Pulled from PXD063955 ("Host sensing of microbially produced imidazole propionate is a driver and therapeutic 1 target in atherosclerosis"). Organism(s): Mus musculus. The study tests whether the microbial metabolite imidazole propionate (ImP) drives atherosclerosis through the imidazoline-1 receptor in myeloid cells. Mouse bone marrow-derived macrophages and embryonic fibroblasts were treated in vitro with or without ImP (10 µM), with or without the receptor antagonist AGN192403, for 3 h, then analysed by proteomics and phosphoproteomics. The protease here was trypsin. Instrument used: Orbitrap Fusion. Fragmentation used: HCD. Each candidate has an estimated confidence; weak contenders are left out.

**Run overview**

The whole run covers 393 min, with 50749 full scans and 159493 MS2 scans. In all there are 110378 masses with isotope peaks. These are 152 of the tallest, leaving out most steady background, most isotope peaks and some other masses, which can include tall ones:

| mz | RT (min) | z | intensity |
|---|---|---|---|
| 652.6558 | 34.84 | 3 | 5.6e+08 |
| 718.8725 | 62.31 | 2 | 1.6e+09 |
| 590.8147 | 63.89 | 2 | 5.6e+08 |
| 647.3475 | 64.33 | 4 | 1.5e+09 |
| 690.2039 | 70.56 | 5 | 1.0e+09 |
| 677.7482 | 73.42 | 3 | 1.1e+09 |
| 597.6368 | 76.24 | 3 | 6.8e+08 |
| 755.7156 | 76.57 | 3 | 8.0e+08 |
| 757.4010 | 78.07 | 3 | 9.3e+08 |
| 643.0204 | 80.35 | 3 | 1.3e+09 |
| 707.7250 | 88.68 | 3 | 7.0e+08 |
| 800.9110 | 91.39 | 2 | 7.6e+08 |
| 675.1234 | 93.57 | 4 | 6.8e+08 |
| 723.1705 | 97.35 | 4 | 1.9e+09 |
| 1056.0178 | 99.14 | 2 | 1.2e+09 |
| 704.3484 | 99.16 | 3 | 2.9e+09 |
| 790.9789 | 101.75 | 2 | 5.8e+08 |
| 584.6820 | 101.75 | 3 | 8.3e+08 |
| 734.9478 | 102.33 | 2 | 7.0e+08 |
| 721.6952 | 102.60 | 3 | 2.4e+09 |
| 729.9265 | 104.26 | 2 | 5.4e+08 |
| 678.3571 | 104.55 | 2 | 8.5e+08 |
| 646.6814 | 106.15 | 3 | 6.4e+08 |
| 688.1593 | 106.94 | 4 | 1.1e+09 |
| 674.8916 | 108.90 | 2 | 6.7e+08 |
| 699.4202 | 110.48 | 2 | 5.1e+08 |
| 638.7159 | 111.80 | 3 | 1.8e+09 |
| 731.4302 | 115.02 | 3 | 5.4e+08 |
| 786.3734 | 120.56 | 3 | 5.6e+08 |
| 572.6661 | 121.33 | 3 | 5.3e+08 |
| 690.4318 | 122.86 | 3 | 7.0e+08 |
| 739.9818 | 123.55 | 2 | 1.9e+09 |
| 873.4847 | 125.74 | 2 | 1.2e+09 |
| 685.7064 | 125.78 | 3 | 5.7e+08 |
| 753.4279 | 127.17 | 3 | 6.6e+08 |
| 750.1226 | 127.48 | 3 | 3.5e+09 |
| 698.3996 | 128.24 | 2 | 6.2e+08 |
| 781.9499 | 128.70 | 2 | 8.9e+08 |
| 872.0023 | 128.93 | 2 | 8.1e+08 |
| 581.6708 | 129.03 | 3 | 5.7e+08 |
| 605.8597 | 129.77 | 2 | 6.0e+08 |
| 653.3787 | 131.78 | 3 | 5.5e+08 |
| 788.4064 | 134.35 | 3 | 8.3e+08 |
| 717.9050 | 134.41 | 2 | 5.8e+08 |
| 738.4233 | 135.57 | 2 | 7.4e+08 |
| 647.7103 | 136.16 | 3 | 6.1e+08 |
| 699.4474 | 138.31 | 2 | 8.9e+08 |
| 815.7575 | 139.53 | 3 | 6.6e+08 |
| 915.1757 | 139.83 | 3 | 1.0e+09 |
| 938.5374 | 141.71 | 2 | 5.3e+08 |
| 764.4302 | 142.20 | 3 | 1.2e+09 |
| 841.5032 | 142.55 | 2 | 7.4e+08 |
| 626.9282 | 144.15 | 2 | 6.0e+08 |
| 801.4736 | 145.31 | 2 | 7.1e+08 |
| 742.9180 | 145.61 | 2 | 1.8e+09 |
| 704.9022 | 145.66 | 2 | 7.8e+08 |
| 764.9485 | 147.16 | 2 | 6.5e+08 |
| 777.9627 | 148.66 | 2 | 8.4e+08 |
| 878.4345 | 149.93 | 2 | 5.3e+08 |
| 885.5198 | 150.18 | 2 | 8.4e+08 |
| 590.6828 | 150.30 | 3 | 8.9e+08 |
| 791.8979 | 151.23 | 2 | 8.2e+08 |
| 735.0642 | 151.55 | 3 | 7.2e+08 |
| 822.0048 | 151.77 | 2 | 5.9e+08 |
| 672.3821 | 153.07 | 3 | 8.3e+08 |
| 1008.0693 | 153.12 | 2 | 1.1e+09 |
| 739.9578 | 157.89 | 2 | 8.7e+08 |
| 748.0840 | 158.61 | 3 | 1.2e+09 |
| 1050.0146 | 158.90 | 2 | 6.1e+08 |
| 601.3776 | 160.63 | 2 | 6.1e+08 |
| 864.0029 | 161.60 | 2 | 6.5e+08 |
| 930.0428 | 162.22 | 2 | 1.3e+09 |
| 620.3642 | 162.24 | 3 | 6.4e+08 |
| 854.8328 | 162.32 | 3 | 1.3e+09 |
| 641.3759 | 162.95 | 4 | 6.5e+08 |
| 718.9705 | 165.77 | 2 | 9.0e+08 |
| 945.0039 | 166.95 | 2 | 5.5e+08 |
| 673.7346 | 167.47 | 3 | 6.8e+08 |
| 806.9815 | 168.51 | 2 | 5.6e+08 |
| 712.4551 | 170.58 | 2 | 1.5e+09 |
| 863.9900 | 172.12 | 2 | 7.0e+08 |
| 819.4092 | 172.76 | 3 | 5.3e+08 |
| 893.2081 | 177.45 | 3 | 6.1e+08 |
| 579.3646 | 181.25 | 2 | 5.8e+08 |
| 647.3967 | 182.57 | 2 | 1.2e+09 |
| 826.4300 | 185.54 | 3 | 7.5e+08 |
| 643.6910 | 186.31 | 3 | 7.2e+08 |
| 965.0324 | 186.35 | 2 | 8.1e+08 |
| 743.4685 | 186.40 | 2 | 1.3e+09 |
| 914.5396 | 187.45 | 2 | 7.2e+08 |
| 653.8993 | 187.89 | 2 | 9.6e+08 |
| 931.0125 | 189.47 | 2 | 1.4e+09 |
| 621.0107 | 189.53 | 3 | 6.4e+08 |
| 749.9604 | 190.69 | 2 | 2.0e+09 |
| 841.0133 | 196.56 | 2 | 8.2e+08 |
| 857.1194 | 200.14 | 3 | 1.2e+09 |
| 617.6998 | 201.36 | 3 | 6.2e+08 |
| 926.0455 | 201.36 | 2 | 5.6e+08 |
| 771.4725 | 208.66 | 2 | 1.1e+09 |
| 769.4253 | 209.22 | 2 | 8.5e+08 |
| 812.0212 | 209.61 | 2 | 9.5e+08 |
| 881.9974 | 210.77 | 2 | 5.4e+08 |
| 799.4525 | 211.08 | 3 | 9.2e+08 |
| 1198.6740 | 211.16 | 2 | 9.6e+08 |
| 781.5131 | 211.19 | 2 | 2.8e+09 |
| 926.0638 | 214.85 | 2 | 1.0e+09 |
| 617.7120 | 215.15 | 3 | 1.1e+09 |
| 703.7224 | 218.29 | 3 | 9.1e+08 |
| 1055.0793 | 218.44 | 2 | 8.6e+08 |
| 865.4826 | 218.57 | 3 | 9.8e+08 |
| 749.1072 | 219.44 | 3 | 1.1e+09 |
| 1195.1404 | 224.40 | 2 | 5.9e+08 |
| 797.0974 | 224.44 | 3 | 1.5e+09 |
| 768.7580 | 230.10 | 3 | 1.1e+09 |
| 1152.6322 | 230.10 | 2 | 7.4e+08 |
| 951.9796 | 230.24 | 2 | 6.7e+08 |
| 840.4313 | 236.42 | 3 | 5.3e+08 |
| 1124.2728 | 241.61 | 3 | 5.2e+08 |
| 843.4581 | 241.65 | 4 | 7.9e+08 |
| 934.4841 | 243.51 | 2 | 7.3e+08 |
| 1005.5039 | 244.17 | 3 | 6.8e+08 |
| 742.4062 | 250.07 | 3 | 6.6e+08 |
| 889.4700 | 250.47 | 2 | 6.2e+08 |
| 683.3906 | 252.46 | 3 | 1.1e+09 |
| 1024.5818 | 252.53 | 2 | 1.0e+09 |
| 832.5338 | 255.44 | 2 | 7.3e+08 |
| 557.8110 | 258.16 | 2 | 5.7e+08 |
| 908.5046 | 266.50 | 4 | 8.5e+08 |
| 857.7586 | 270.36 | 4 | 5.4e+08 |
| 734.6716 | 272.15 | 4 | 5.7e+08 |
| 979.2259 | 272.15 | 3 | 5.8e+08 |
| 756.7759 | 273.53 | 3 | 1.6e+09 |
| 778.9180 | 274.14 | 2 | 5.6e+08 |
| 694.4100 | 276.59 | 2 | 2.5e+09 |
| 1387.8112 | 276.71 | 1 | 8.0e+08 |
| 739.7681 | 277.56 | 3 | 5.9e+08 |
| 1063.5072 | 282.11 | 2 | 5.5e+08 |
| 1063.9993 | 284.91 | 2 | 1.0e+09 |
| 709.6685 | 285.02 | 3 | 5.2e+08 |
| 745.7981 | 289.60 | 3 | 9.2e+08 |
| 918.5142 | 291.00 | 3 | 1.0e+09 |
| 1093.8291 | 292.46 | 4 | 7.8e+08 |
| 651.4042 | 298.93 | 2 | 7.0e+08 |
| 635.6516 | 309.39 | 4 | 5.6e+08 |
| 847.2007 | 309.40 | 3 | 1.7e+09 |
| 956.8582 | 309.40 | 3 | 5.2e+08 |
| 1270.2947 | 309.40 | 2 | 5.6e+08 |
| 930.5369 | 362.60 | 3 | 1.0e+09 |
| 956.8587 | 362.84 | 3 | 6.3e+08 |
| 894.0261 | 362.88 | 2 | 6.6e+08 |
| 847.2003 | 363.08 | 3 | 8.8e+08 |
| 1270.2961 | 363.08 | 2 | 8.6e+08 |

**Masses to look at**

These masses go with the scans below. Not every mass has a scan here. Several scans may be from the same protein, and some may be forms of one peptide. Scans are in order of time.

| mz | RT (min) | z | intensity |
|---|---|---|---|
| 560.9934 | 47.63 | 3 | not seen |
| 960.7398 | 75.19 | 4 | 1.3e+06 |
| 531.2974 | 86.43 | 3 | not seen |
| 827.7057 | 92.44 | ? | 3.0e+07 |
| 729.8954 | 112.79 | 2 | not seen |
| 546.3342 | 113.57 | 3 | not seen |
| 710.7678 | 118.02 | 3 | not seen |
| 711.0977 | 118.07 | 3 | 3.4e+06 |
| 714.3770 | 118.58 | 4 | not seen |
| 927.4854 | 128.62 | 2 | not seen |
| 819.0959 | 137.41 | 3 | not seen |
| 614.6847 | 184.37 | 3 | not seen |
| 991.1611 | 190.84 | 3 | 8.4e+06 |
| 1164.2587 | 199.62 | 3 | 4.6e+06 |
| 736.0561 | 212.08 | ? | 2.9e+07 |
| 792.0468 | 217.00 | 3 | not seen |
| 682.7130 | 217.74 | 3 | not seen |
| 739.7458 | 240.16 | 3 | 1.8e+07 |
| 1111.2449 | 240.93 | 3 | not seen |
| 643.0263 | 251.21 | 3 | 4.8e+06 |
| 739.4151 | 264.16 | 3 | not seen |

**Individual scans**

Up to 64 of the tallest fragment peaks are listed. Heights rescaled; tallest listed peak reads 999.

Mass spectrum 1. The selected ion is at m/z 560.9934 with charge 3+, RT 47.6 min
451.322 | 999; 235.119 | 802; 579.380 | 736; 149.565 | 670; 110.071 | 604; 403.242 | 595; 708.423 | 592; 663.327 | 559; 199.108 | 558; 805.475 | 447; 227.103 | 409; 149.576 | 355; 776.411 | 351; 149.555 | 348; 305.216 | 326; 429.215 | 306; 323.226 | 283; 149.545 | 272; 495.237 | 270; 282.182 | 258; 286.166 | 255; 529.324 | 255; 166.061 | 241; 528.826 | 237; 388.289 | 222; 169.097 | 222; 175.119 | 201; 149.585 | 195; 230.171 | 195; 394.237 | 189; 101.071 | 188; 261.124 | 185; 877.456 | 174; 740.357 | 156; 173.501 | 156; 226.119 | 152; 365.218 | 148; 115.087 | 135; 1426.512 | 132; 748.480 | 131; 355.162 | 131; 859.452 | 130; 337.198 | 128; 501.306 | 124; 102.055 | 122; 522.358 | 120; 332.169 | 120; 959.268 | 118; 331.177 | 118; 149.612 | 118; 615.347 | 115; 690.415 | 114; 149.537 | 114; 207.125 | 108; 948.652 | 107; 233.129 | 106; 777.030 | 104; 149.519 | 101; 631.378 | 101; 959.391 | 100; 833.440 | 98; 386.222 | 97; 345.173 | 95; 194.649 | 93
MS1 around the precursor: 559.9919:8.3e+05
Fragment assignments: none made
Sequence: no reliable match

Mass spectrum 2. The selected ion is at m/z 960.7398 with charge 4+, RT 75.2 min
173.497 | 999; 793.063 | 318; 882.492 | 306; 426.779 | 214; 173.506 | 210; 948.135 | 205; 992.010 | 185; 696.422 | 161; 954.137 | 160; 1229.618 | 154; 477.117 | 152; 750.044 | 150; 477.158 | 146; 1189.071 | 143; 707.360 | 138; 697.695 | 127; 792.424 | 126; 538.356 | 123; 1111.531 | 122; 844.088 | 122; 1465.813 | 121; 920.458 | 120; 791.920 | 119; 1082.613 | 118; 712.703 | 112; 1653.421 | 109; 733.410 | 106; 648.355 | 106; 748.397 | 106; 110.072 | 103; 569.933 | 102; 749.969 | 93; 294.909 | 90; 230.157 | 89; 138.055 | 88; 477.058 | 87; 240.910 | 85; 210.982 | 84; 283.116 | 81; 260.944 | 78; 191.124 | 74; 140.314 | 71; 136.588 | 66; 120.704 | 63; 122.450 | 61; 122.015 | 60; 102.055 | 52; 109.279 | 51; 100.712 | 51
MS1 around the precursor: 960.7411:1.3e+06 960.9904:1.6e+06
Fragment assignments: Imm-E = 102.055, Imm-H = 110.072, b2 2+ = 426.779, y2 = 538.356, y4 = 696.422, b9 2+ = 748.397, b10 2+ = 791.920, b10 2+ isotope = 792.424, b20 3+ = 844.088, y6 = 882.492, y8 = 1082.613
Sequence: (tmtpro)-K(tmtpro)DEGEGAEASVGAGDHQEPGVETVGESASK(tmtpro) [90%]
From: A-kinase anchor protein 12 (Akap12, Q9WTQ5)

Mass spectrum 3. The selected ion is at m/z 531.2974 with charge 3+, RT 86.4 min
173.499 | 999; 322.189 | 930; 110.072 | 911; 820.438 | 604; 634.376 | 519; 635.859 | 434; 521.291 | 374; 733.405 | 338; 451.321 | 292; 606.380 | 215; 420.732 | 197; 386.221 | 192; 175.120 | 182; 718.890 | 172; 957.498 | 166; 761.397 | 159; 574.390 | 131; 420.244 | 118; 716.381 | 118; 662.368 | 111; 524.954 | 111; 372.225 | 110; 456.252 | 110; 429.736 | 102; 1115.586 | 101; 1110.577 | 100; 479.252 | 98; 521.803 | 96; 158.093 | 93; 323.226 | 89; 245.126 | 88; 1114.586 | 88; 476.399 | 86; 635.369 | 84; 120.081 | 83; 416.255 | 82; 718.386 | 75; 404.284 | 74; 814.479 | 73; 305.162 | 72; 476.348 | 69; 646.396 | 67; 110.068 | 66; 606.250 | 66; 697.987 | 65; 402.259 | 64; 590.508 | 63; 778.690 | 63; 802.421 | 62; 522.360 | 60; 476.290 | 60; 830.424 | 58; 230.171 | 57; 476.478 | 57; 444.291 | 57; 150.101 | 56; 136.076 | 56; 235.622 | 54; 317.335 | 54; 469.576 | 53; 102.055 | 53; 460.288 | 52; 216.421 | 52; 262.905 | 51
Fragment assignments: Imm-H = 110.072, y1-NH3 = 158.093, y1 = 175.120, y2-NH3 = 245.126, b4 2+ = 386.221, b1 = 420.244, b5-H2O 2+ = 420.732, b5 2+ = 429.736, b6-H2O 2+ = 456.252, y4 = 460.288, y9 2+ = 479.252, b2 = 521.291, parent-H2O 3+ = 524.954, a3 = 606.380, b3 = 634.376, y6 = 662.368, y7-NH3 = 716.381, y7 = 733.405, y8-H2O = 802.421, y8 = 820.438, y9 = 957.498
Sequence: (tmtpro)-DTLHSAMAVVSR with an M+1 precursor [90%]
From: E3 ubiquitin-protein ligase HECTD1 (Hectd1, Q69ZR2)

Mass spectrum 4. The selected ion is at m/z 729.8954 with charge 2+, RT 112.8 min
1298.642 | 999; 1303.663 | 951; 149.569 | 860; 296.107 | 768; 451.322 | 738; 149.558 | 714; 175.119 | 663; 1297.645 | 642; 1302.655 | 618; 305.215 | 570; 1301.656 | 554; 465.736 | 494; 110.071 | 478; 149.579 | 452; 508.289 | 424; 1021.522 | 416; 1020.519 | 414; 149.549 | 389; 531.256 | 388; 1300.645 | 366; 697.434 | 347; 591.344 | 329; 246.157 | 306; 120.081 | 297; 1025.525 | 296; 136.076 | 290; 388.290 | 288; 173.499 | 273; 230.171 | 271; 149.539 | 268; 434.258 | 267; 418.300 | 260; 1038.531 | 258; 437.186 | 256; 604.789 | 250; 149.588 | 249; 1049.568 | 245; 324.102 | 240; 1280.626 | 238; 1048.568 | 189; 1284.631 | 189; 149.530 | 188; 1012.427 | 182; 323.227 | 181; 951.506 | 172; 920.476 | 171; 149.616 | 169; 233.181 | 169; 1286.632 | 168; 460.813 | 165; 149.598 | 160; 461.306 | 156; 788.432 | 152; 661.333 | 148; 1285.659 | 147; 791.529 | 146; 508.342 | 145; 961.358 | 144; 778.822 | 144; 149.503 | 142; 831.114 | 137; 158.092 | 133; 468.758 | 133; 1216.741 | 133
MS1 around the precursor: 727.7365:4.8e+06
Fragment assignments: Imm-F = 120.081, y1-NH3 = 158.092, y1 = 175.119, whole tag = 305.215, b1 = 434.258, y4 = 508.289, b6 = 951.506, b7-H2O = 1020.519, b7-H2O isotope = 1021.522, y9 = 1025.525, b7 = 1038.531
Sequence: (tmtpro)-ETSSLESFVR [45%]
From: E3 ubiquitin-protein ligase HECTD1 (Hectd1, Q69ZR2), if the peptide is right

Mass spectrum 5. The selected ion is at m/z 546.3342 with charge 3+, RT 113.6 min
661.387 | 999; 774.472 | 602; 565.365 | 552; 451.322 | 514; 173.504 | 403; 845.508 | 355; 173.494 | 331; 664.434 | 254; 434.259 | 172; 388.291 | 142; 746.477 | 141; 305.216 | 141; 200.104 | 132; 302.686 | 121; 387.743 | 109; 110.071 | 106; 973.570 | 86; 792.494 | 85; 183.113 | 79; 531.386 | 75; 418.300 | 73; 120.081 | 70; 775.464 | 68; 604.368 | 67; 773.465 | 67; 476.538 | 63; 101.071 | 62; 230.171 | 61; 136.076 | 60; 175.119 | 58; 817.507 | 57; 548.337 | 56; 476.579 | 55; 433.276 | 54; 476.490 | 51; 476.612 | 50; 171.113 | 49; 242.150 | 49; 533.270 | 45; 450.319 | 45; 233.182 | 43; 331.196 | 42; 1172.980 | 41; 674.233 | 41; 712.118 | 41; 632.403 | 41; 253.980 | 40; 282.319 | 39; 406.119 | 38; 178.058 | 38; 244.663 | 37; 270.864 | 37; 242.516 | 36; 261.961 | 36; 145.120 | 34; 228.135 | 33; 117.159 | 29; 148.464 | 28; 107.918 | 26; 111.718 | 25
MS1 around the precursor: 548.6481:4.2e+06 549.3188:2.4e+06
Fragment assignments: Imm-Q = 101.071, int. IG = 171.113, int. AQ = 200.104, int. QV = 228.135, int. GLA = 242.150, whole tag = 305.216, b1 = 434.259, y1 = 451.322, y2-NH3 = 548.337, y2 = 565.365, b3 = 604.368, b4 = 661.387, y3 = 664.434, a5 = 746.477, b5 = 774.472, y4-NH3 = 775.464, y4 = 792.494, b6 = 845.508, b7 = 973.570
Sequence: (tmtpro)-EIGGLAQVNK(tmtpro) [99%]
From: AT-rich interactive domain-containing protein 1B (Arid1b, E9Q4N7)

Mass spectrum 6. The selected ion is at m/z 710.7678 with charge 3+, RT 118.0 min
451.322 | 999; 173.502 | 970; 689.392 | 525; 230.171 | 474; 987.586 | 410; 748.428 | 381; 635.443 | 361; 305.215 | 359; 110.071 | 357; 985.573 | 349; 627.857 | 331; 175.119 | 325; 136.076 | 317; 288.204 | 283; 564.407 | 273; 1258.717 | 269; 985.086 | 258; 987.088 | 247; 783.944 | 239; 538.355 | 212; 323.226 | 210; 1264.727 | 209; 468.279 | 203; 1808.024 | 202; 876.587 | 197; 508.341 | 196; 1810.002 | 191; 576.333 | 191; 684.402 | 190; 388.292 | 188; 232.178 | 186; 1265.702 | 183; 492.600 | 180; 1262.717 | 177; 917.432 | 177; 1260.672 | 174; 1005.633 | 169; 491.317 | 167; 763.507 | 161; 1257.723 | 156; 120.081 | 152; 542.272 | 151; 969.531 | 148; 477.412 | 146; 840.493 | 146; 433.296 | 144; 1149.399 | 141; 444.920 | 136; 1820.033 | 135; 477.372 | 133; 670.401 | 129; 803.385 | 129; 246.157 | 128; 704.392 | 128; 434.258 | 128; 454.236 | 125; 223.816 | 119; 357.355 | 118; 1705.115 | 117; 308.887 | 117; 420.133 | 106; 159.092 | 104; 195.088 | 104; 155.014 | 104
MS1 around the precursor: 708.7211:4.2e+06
Fragment assignments: whole tag = 305.215, b2 2+ = 433.296, y1 = 451.322, y2 = 564.407, b5 2+ = 627.857, y3 = 635.443, b6 2+ = 684.402, b7 2+ = 748.428, y4 = 763.507, b8 2+ = 783.944, b9 2+ = 840.493, y5 = 876.587, y6 = 1005.633, y8 = 1265.702
Sequence: (tmtpro)-K(tmtpro)QMEELQALK(tmtpro) [90%]
From: Small kinetochore-associated protein (Knstrn, Q9D9Z1)

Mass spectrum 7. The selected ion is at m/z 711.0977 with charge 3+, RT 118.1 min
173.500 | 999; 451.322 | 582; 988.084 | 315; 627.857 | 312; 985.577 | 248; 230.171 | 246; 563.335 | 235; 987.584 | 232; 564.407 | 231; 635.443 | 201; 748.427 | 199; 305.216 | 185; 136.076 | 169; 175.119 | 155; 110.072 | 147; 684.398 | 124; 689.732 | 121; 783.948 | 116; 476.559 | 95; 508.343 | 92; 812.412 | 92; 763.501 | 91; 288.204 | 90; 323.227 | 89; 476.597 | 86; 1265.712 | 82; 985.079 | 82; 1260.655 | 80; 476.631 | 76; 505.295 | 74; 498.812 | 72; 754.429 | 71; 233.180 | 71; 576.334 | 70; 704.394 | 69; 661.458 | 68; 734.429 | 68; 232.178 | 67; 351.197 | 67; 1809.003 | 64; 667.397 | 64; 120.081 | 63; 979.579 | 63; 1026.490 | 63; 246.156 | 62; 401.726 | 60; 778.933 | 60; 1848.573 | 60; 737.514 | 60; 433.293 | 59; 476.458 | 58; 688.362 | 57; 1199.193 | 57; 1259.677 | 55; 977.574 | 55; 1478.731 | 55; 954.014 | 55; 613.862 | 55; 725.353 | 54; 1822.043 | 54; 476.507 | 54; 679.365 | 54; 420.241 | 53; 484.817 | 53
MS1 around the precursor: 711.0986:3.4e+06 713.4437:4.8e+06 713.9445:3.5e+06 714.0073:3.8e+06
Fragment assignments: whole tag = 305.216, b2 2+ = 433.293, y1 = 451.322, b3 2+ = 498.812, b4 2+ = 563.335, y2 = 564.407, b5 2+ = 627.857, y3 = 635.443, b6 2+ = 684.398, b1 = 737.514, b7 2+ = 748.427, y4 = 763.501, b8 2+ = 783.948, y8 = 1265.712
Sequence: (tmtpro)-K(tmtpro)QMEELQALK(tmtpro) with an M+1 precursor [99%]
From: Small kinetochore-associated protein (Knstrn, Q9D9Z1)

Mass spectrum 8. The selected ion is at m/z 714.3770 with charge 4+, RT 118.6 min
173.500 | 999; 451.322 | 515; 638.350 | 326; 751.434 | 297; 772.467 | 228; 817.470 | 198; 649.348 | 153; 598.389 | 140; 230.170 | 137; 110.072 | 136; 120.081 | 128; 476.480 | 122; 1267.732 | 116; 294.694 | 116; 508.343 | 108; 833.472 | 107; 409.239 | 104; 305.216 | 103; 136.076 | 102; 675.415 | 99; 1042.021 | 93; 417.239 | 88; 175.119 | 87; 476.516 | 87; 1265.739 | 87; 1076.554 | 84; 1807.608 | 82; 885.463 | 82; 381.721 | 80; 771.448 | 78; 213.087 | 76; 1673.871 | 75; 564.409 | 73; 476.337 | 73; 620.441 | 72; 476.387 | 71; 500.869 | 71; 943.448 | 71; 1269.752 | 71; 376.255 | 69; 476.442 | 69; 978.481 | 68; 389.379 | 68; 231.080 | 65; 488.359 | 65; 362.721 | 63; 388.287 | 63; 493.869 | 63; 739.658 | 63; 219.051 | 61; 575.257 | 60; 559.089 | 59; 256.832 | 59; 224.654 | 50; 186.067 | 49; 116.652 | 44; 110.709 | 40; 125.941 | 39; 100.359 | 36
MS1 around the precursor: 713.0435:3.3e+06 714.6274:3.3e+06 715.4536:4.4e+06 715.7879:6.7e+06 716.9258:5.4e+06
Fragment assignments: Imm-H = 110.072, Imm-F = 120.081, y2 2+ = 294.694, whole tag = 305.216, b1 = 376.255, y1 = 451.322, b3 = 638.350, y3 = 675.415, b4 = 751.434, y4 = 772.467, b16 2+ = 1042.021
Sequence: (tmtpro)-AFDLPDTEAQEHPEVVPSHK(tmtpro) [90%]
From: Chloride channel CLIC-like protein 1 (Clcc1, Q99LI2)

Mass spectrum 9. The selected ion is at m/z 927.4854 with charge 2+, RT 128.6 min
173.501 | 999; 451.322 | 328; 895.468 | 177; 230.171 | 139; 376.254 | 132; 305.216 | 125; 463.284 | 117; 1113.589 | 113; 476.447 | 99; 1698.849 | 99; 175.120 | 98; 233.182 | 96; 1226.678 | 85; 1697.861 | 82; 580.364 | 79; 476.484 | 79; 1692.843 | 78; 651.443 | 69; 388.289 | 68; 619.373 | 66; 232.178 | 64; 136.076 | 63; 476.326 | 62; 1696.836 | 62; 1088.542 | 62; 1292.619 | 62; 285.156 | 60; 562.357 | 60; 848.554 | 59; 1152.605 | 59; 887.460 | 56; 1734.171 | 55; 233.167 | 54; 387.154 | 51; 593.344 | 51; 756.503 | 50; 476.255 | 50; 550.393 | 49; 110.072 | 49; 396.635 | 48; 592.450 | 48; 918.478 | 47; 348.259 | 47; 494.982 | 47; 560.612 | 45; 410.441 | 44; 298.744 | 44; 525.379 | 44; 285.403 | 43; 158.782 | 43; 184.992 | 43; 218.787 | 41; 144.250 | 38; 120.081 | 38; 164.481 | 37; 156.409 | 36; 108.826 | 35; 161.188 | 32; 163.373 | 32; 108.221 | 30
Fragment assignments: Imm-F = 120.081, whole tag = 305.216, a1 = 348.259, b1 = 376.254, y1 = 451.322, b2 = 463.284, b3 = 562.357, y2 = 580.364, b4 = 619.373, y4 = 887.460, parent-H2O 2+ = 918.478, y7 = 1088.542, y9 = 1292.619
Sequence: (tmtpro)-ASVGFGGSC(cam)FQ(deam)K(tmtpro) [99%]
From: UDP-glucose 6-dehydrogenase (Ugdh, O70475)

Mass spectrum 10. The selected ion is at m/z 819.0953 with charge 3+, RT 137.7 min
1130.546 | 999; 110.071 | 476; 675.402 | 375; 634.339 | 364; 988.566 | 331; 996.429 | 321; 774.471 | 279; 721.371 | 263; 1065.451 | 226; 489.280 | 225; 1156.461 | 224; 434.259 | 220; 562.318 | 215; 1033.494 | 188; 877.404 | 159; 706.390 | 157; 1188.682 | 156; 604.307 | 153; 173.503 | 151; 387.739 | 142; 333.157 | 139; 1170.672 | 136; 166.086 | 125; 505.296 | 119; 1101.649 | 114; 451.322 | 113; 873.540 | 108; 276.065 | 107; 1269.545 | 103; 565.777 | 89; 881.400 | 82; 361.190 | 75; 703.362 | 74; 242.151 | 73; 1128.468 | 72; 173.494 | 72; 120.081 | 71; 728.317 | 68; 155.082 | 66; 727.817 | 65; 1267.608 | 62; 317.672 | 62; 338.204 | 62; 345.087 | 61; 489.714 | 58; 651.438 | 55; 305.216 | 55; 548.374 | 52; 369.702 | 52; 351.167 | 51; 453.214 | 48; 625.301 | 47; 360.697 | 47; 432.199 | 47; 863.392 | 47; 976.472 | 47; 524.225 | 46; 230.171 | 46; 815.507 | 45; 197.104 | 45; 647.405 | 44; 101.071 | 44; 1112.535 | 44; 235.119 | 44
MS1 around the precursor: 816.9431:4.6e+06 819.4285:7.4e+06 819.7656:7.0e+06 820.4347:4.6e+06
Fragment assignments: Imm-Q = 101.071, Imm-H = 110.071, int. PG = 155.082, int. HP = 235.119, int. QI = 242.151, whole tag = 305.216, y6-H2O 2+ = 351.167, b1 = 434.259, int. DLSH = 453.214, y4 = 489.280, b2 = 562.318, y11 2+ = 565.777, y5 = 604.307, y12-H2O 2+ = 625.301, a3 = 647.405, b3 = 675.402, b4 = 774.471, b5 = 873.540, y8 = 877.404, y9 = 976.472, b6 = 988.566, y10 = 1033.494, b7 = 1101.649, y11-H2O = 1112.535, y11 = 1130.546, b8-H2O = 1170.672, b8 = 1188.682, y12 = 1267.608
Sequence: (tmtpro)-EQIVVDLSHPGVSADDQVSR [99%]
From: UDP-glucose 6-dehydrogenase (Ugdh, O70475)

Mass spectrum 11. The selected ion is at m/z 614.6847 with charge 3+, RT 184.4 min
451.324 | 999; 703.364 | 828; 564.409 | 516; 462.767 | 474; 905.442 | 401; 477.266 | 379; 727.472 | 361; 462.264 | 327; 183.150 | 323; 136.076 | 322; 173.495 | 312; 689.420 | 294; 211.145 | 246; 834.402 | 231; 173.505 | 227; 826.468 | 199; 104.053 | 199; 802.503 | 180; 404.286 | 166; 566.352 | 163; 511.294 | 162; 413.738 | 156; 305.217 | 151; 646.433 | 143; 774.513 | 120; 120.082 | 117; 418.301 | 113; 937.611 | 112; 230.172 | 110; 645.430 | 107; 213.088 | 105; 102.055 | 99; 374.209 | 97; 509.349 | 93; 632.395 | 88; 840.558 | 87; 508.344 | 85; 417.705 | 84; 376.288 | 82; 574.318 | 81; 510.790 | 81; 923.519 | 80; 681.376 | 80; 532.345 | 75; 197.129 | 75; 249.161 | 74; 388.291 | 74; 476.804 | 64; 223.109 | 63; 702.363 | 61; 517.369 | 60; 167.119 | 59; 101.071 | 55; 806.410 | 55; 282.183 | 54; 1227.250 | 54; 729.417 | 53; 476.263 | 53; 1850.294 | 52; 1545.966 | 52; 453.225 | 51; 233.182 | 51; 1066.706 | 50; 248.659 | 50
Fragment assignments: Imm-E = 102.055, Imm-M = 104.053, Imm-Y = 136.076, int. PL-CO = 183.150, int. PL = 211.145, int. DP = 213.088, int. APL = 282.183, whole tag = 305.217, int. PLY = 374.209, y1 = 451.324, b2 = 477.266, y2 = 564.409, b3 = 574.318, b4 = 703.364, y3 = 727.472, a5 = 806.410, b5 = 834.402, y4 = 840.558, b6 = 905.442, y5 = 937.611
Sequence: (tmtpro)-GDPEMAPLYLK(tmtpro) [99%]
From: E3 ubiquitin-protein ligase HECTD1 (Hectd1, Q69ZR2)

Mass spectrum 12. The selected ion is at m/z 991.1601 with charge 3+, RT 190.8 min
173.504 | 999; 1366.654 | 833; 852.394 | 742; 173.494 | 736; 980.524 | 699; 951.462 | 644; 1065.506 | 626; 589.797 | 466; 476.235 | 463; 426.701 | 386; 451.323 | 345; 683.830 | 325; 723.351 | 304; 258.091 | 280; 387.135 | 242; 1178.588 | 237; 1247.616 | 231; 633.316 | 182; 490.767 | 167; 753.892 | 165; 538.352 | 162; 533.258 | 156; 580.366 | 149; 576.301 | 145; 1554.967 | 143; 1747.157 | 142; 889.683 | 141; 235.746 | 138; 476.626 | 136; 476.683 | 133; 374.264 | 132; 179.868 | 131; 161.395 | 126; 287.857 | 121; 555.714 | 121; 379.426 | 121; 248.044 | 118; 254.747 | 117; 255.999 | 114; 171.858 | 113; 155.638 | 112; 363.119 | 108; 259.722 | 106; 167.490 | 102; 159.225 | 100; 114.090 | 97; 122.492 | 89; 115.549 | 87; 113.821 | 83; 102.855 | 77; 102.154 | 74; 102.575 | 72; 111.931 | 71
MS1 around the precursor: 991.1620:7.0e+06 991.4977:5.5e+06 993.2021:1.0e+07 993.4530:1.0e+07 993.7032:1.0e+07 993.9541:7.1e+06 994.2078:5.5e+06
Fragment assignments: int. PC(cam) = 258.091, int. PC(cam)E = 387.135, y1 = 451.323, y6 2+ = 490.767, b3-H2O = 576.301, y2 = 580.366, y9 2+ = 683.830, b4 = 723.351, b5 = 852.394, b6 = 951.462, y6 = 980.524, b7 = 1065.506, b8 = 1178.588, b9-H2O = 1247.616, y9 = 1366.654
Sequence: (tmtpro)-DSSEEVNLSQIVPC(cam)EPSSEEK(tmtpro) [90%]
From: Spartin (Spart, Q8R1X6)

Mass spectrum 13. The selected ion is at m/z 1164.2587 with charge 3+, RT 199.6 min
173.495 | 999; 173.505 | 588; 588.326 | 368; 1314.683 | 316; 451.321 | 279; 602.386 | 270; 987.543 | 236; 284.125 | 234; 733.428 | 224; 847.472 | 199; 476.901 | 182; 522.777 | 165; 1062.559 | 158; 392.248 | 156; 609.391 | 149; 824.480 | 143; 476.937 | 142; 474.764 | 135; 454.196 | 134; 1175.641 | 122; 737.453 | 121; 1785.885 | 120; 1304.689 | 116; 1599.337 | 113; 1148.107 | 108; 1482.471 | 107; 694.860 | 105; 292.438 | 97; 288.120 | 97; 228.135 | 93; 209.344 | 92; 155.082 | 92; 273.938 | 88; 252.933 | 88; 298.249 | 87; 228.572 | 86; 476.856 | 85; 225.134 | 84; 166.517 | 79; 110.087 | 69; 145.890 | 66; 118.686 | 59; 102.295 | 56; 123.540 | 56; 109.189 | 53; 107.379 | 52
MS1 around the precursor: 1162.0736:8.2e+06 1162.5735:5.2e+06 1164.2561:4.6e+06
Fragment assignments: int. PGE = 284.125, int. ETG = 288.120, b1 = 392.248, y1 = 451.321, b3 = 602.386, y3 = 609.391, b4 = 733.428, y4 = 737.453, y5 = 824.480, b5 = 847.472, y6 = 987.543, b7 = 1062.559, b8 = 1175.641, b9 = 1304.689, y9 = 1314.683, y14 = 1785.885
Sequence: (tmtpro)-SPIMNTNLETGELPGESTPTEYSQSAK(tmtpro) with an M+1 precursor [99%]
From: Chloride channel CLIC-like protein 1 (Clcc1, Q99LI2)

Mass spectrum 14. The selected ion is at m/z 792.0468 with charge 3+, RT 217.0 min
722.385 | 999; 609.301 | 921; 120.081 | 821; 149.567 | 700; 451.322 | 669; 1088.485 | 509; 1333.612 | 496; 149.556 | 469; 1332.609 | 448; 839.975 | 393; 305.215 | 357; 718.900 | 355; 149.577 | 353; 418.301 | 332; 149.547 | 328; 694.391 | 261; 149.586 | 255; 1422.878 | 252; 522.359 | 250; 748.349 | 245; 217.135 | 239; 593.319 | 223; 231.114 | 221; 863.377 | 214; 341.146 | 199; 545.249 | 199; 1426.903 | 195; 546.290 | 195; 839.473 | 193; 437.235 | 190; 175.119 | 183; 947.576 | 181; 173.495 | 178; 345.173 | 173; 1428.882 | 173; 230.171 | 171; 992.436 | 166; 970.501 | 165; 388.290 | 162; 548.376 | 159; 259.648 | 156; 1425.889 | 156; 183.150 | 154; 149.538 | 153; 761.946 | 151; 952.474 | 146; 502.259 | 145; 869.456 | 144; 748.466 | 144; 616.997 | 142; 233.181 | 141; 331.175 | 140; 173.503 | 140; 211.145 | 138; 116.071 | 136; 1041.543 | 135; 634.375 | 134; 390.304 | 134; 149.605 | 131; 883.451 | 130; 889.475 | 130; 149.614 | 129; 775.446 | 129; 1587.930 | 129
Fragment assignments: Imm-F = 120.081, y1 = 175.119, whole tag = 305.215, int. PQD = 341.146, y4 = 546.290, b3 = 609.301, a4 = 694.391, b4 = 722.385, y6 = 748.349, y7 = 863.377, b5 = 869.456, b6 = 970.501, b7 = 1041.543, y9 = 1088.485, y11 = 1332.609, y11 isotope = 1333.612
Sequence: (tmtpro)-SC(cam)GLFTAPFPQDSDELER with an M+1 precursor [90%]
From: E3 ubiquitin-protein ligase HECTD1 (Hectd1, Q69ZR2)

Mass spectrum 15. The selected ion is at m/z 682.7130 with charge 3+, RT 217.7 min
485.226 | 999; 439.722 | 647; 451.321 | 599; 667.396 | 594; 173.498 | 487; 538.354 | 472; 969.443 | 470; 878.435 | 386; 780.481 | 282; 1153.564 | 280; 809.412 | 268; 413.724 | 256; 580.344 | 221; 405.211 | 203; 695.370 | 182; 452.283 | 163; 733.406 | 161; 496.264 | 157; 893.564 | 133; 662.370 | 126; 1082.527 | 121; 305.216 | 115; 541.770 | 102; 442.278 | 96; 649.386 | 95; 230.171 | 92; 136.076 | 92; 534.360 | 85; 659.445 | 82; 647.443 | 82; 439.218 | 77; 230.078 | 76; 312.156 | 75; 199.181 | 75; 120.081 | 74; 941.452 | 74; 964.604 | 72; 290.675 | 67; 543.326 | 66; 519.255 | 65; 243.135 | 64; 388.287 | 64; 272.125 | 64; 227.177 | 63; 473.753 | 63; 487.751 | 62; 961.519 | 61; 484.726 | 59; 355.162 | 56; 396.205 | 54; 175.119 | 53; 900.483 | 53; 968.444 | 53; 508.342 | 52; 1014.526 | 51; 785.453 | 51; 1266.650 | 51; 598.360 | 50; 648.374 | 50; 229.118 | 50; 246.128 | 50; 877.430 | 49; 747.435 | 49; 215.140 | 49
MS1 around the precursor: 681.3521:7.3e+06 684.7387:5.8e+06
Fragment assignments: Imm-F = 120.081, int. LL-CO = 199.181, int. LE-CO = 215.140, int. LL = 227.177, int. DN = 230.078, int. LE = 243.135, whole tag = 305.216, y1 = 451.321, b1 = 452.283, y2 = 538.354, b2 = 580.344, y3-H2O = 649.386, y3 = 667.396, b3 = 695.370, y4 = 780.481, b4 = 809.412, y5 = 893.564, a5 = 941.452, y6 = 964.604, b5 = 969.443, b6 = 1082.527, b7 = 1153.564, b8 = 1266.650
Sequence: (tmtpro)-FQDNC(cam)LALLESK(tmtpro) [99%]
From: Small kinetochore-associated protein (Knstrn, Q9D9Z1)

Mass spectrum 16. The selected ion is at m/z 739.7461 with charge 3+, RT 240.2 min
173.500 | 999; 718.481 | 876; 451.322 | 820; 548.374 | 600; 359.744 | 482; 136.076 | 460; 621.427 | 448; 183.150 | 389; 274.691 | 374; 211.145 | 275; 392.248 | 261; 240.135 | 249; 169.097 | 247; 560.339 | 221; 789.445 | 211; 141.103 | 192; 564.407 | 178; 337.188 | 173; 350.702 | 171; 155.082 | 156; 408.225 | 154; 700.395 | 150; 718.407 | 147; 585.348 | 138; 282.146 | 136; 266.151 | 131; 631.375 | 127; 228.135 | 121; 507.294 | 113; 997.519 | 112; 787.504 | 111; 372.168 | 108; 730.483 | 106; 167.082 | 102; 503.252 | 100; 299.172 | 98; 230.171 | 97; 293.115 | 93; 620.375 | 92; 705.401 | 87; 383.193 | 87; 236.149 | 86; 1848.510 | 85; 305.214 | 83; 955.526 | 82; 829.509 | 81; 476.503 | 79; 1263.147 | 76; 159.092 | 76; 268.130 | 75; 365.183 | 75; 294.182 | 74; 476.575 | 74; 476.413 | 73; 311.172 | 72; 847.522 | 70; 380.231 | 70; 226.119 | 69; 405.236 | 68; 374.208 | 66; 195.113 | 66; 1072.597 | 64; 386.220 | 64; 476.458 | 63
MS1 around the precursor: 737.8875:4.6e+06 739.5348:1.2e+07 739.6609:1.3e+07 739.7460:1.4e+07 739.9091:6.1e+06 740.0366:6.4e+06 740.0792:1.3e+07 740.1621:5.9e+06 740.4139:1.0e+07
Fragment assignments: Imm-Y = 136.076, Imm-W = 159.092, b2 = 228.135, b3-NH3 = 282.146, b3 = 299.172, whole tag = 305.214, y4 2+ = 359.744, int. NAW = 372.168, int. PIY = 374.208, y1 = 451.322, int. PIYE = 503.252, y2 = 564.407, y3 = 621.427, y4 = 718.481, y5-H2O = 829.509, y5 = 847.522, b9 = 997.519
Sequence: INAWNSPTLPIYEPGLK(tmtpro) [99%]
From: UDP-glucose 6-dehydrogenase (Ugdh, O70475)

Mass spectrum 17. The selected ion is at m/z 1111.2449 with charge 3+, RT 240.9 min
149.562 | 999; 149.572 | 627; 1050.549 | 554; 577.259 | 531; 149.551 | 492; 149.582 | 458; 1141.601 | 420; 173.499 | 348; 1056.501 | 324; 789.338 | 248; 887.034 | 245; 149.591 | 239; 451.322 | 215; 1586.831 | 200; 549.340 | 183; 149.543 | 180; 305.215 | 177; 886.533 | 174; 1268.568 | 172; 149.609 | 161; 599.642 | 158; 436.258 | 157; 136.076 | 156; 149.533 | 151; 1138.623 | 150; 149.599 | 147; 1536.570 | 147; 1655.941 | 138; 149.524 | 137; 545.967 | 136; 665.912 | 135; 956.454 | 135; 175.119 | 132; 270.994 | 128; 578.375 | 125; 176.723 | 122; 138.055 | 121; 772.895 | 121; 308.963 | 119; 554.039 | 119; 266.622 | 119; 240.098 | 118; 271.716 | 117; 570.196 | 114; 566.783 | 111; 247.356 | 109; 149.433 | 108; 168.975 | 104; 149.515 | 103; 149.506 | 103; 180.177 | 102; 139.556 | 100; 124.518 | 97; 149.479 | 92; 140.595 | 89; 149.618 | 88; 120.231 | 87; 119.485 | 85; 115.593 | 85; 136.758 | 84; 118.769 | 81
Fragment assignments: y1 = 175.119, whole tag = 305.215, b1 = 436.258, b2 = 549.340, y5 = 577.259, y7 = 789.338, b7 = 1050.549, y10 = 1056.501, b15 2+ = 1138.623, y18 2+ = 1141.601, y12 = 1268.568
Sequence: (tmtpro)-MISEGLDPELLEK(tmtpro)PDAPVPN(deam)GESER [90%]
From: WASH complex subunit 3 (Washc3, Q9CR27)

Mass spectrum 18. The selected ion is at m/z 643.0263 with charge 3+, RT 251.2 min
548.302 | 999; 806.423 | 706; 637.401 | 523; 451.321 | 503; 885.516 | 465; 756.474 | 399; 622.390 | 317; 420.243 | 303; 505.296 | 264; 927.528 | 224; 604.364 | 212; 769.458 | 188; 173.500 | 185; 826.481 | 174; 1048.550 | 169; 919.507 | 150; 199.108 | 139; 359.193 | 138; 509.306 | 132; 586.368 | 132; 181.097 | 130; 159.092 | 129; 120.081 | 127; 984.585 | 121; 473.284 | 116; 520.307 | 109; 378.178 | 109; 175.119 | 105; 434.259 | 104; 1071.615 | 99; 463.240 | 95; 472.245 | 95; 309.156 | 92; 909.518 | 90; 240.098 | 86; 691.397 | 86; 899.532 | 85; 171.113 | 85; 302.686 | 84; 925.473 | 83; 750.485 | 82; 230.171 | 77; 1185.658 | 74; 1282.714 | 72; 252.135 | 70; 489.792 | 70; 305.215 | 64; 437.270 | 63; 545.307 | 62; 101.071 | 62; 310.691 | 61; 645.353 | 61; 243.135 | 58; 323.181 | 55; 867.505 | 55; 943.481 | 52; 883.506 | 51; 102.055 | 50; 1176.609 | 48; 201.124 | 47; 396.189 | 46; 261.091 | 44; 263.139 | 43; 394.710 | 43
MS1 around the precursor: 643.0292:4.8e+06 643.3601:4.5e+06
Fragment assignments: Imm-Q = 101.071, Imm-E = 102.055, y1 = 175.119, whole tag = 305.215, int. PPN = 309.156, int. PPNS = 396.189, b1 = 420.243, y8-H2O 2+ = 434.259, y4 = 473.284, a2 = 520.307, b2 = 548.302, y5 = 586.368, b3 = 645.353, y7 = 756.474, y8-H2O = 867.505, y8 = 885.516, b6-H2O = 925.473, b6 = 943.481, y9 = 984.585, y10 = 1071.615, y11 = 1185.658, y12 = 1282.714
Sequence: (tmtpro)-DQPPNSVEGLLNALR [99%]
From: CYFIP-related Rac1 interactor B (Cyrib, Q921M7)
Probable second peptide in the scan: (tmtpro)-EAVSDLEQLWK(tmtpro), charge 3, m/z 642.70; its peaks: y1 = 451.321, b2 = 505.296, b3 = 604.364, y2 = 637.401, b4 = 691.397, y3 = 750.485, b5 = 806.423, b6 = 919.507, b7 = 1048.550, b8 = 1176.609

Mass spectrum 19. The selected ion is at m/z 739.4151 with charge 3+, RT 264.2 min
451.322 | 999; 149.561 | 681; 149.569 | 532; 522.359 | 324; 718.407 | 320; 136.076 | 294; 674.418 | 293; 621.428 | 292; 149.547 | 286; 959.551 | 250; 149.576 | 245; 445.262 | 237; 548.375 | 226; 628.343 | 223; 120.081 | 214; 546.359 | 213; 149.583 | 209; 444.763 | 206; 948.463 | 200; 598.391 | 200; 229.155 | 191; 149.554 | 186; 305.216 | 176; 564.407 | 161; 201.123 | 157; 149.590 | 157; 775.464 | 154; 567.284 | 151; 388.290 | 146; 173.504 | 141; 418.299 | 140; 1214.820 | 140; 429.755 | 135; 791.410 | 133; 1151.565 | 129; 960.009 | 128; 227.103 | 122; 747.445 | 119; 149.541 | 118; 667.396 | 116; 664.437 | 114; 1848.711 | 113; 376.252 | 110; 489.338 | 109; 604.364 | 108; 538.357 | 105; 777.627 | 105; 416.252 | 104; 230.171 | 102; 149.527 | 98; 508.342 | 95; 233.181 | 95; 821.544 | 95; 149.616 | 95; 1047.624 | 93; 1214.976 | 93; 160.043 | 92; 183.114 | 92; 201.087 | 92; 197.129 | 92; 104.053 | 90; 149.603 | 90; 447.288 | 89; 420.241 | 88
Fragment assignments: Imm-M = 104.053, whole tag = 305.216, b1 = 376.252, b2 = 447.288, y1 = 451.322, y2 = 522.359, b3 = 546.359, y3 = 621.428, b4 = 674.418, b5 = 775.464, y5 = 821.544, b8 = 1151.565
Sequence: (tmtpro)-AAVQTTC(cam)DLMSLVAK(tmtpro) [99%]
From: Phosphorylase b kinase regulatory subunit alpha, skeletal muscle isoform (Phka1, P18826)

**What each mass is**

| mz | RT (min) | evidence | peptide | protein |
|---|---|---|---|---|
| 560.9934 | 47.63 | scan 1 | unknown | - |
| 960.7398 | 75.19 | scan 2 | (tmtpro)-K(tmtpro)DEGEGAEASVGAGDHQEPGVETVGESASK(tmtpro) | Akap12 |
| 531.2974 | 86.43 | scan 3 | (tmtpro)-DTLHSAMAVVSR with an M+1 precursor | Hectd1 |
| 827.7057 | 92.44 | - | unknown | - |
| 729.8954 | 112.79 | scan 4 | (tmtpro)-ETSSLESFVR (only a guess) | Hectd1, if the peptide is right |
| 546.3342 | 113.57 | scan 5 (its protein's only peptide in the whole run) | (tmtpro)-EIGGLAQVNK(tmtpro) | Arid1b (rests on one peptide) |
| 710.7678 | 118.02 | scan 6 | (tmtpro)-K(tmtpro)QMEELQALK(tmtpro) | Knstrn |
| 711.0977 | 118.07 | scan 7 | (tmtpro)-K(tmtpro)QMEELQALK(tmtpro) with an M+1 precursor | Knstrn |
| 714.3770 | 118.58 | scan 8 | (tmtpro)-AFDLPDTEAQEHPEVVPSHK(tmtpro) | Clcc1 |
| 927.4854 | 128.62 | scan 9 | (tmtpro)-ASVGFGGSC(cam)FQ(deam)K(tmtpro) | Ugdh |
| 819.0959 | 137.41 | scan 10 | (tmtpro)-EQIVVDLSHPGVSADDQVSR | Ugdh |
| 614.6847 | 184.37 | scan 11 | (tmtpro)-GDPEMAPLYLK(tmtpro) | Hectd1 |
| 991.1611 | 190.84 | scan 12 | (tmtpro)-DSSEEVNLSQIVPC(cam)EPSSEEK(tmtpro) | Spart |
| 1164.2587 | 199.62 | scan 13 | (tmtpro)-SPIMNTNLETGELPGESTPTEYSQSAK(tmtpro) with an M+1 precursor | Clcc1 |
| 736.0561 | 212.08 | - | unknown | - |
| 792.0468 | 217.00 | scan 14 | (tmtpro)-SC(cam)GLFTAPFPQDSDELER with an M+1 precursor | Hectd1 |
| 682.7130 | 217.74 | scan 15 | (tmtpro)-FQDNC(cam)LALLESK(tmtpro) | Knstrn |
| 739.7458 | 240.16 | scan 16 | INAWNSPTLPIYEPGLK(tmtpro) | Ugdh |
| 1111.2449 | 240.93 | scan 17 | (tmtpro)-MISEGLDPELLEK(tmtpro)PDAPVPN(deam)GESER | Washc3 |
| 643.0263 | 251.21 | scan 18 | (tmtpro)-DQPPNSVEGLLNALR | Cyrib |
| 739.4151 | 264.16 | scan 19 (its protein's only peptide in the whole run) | (tmtpro)-AAVQTTC(cam)DLMSLVAK(tmtpro) | Phka1 (rests on one peptide) |

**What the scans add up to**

- Scans 3, 11 and 14: 3 peptides of E3 ubiquitin-protein ligase HECTD1 (Hectd1, Q69ZR2). These scans cover residues 161-172, 513-523 and 2228-2245 of its 2618 residues. Scan 4 may belong here too.
- Scans 6, 7 and 15: 2 peptides of Small kinetochore-associated protein (Knstrn, Q9D9Z1). These scans cover residues 210-221 and 263-272 of its 312 residues.
- Scans 8 and 13: 2 peptides of Chloride channel CLIC-like protein 1 (Clcc1, Q99LI2). These scans cover residues 439-485 of its 539 residues.
- Scans 9, 10 and 16: 3 peptides of UDP-glucose 6-dehydrogenase (Ugdh, O70475). These scans cover residues 42-58, 268-279 and 374-393 of its 493 residues.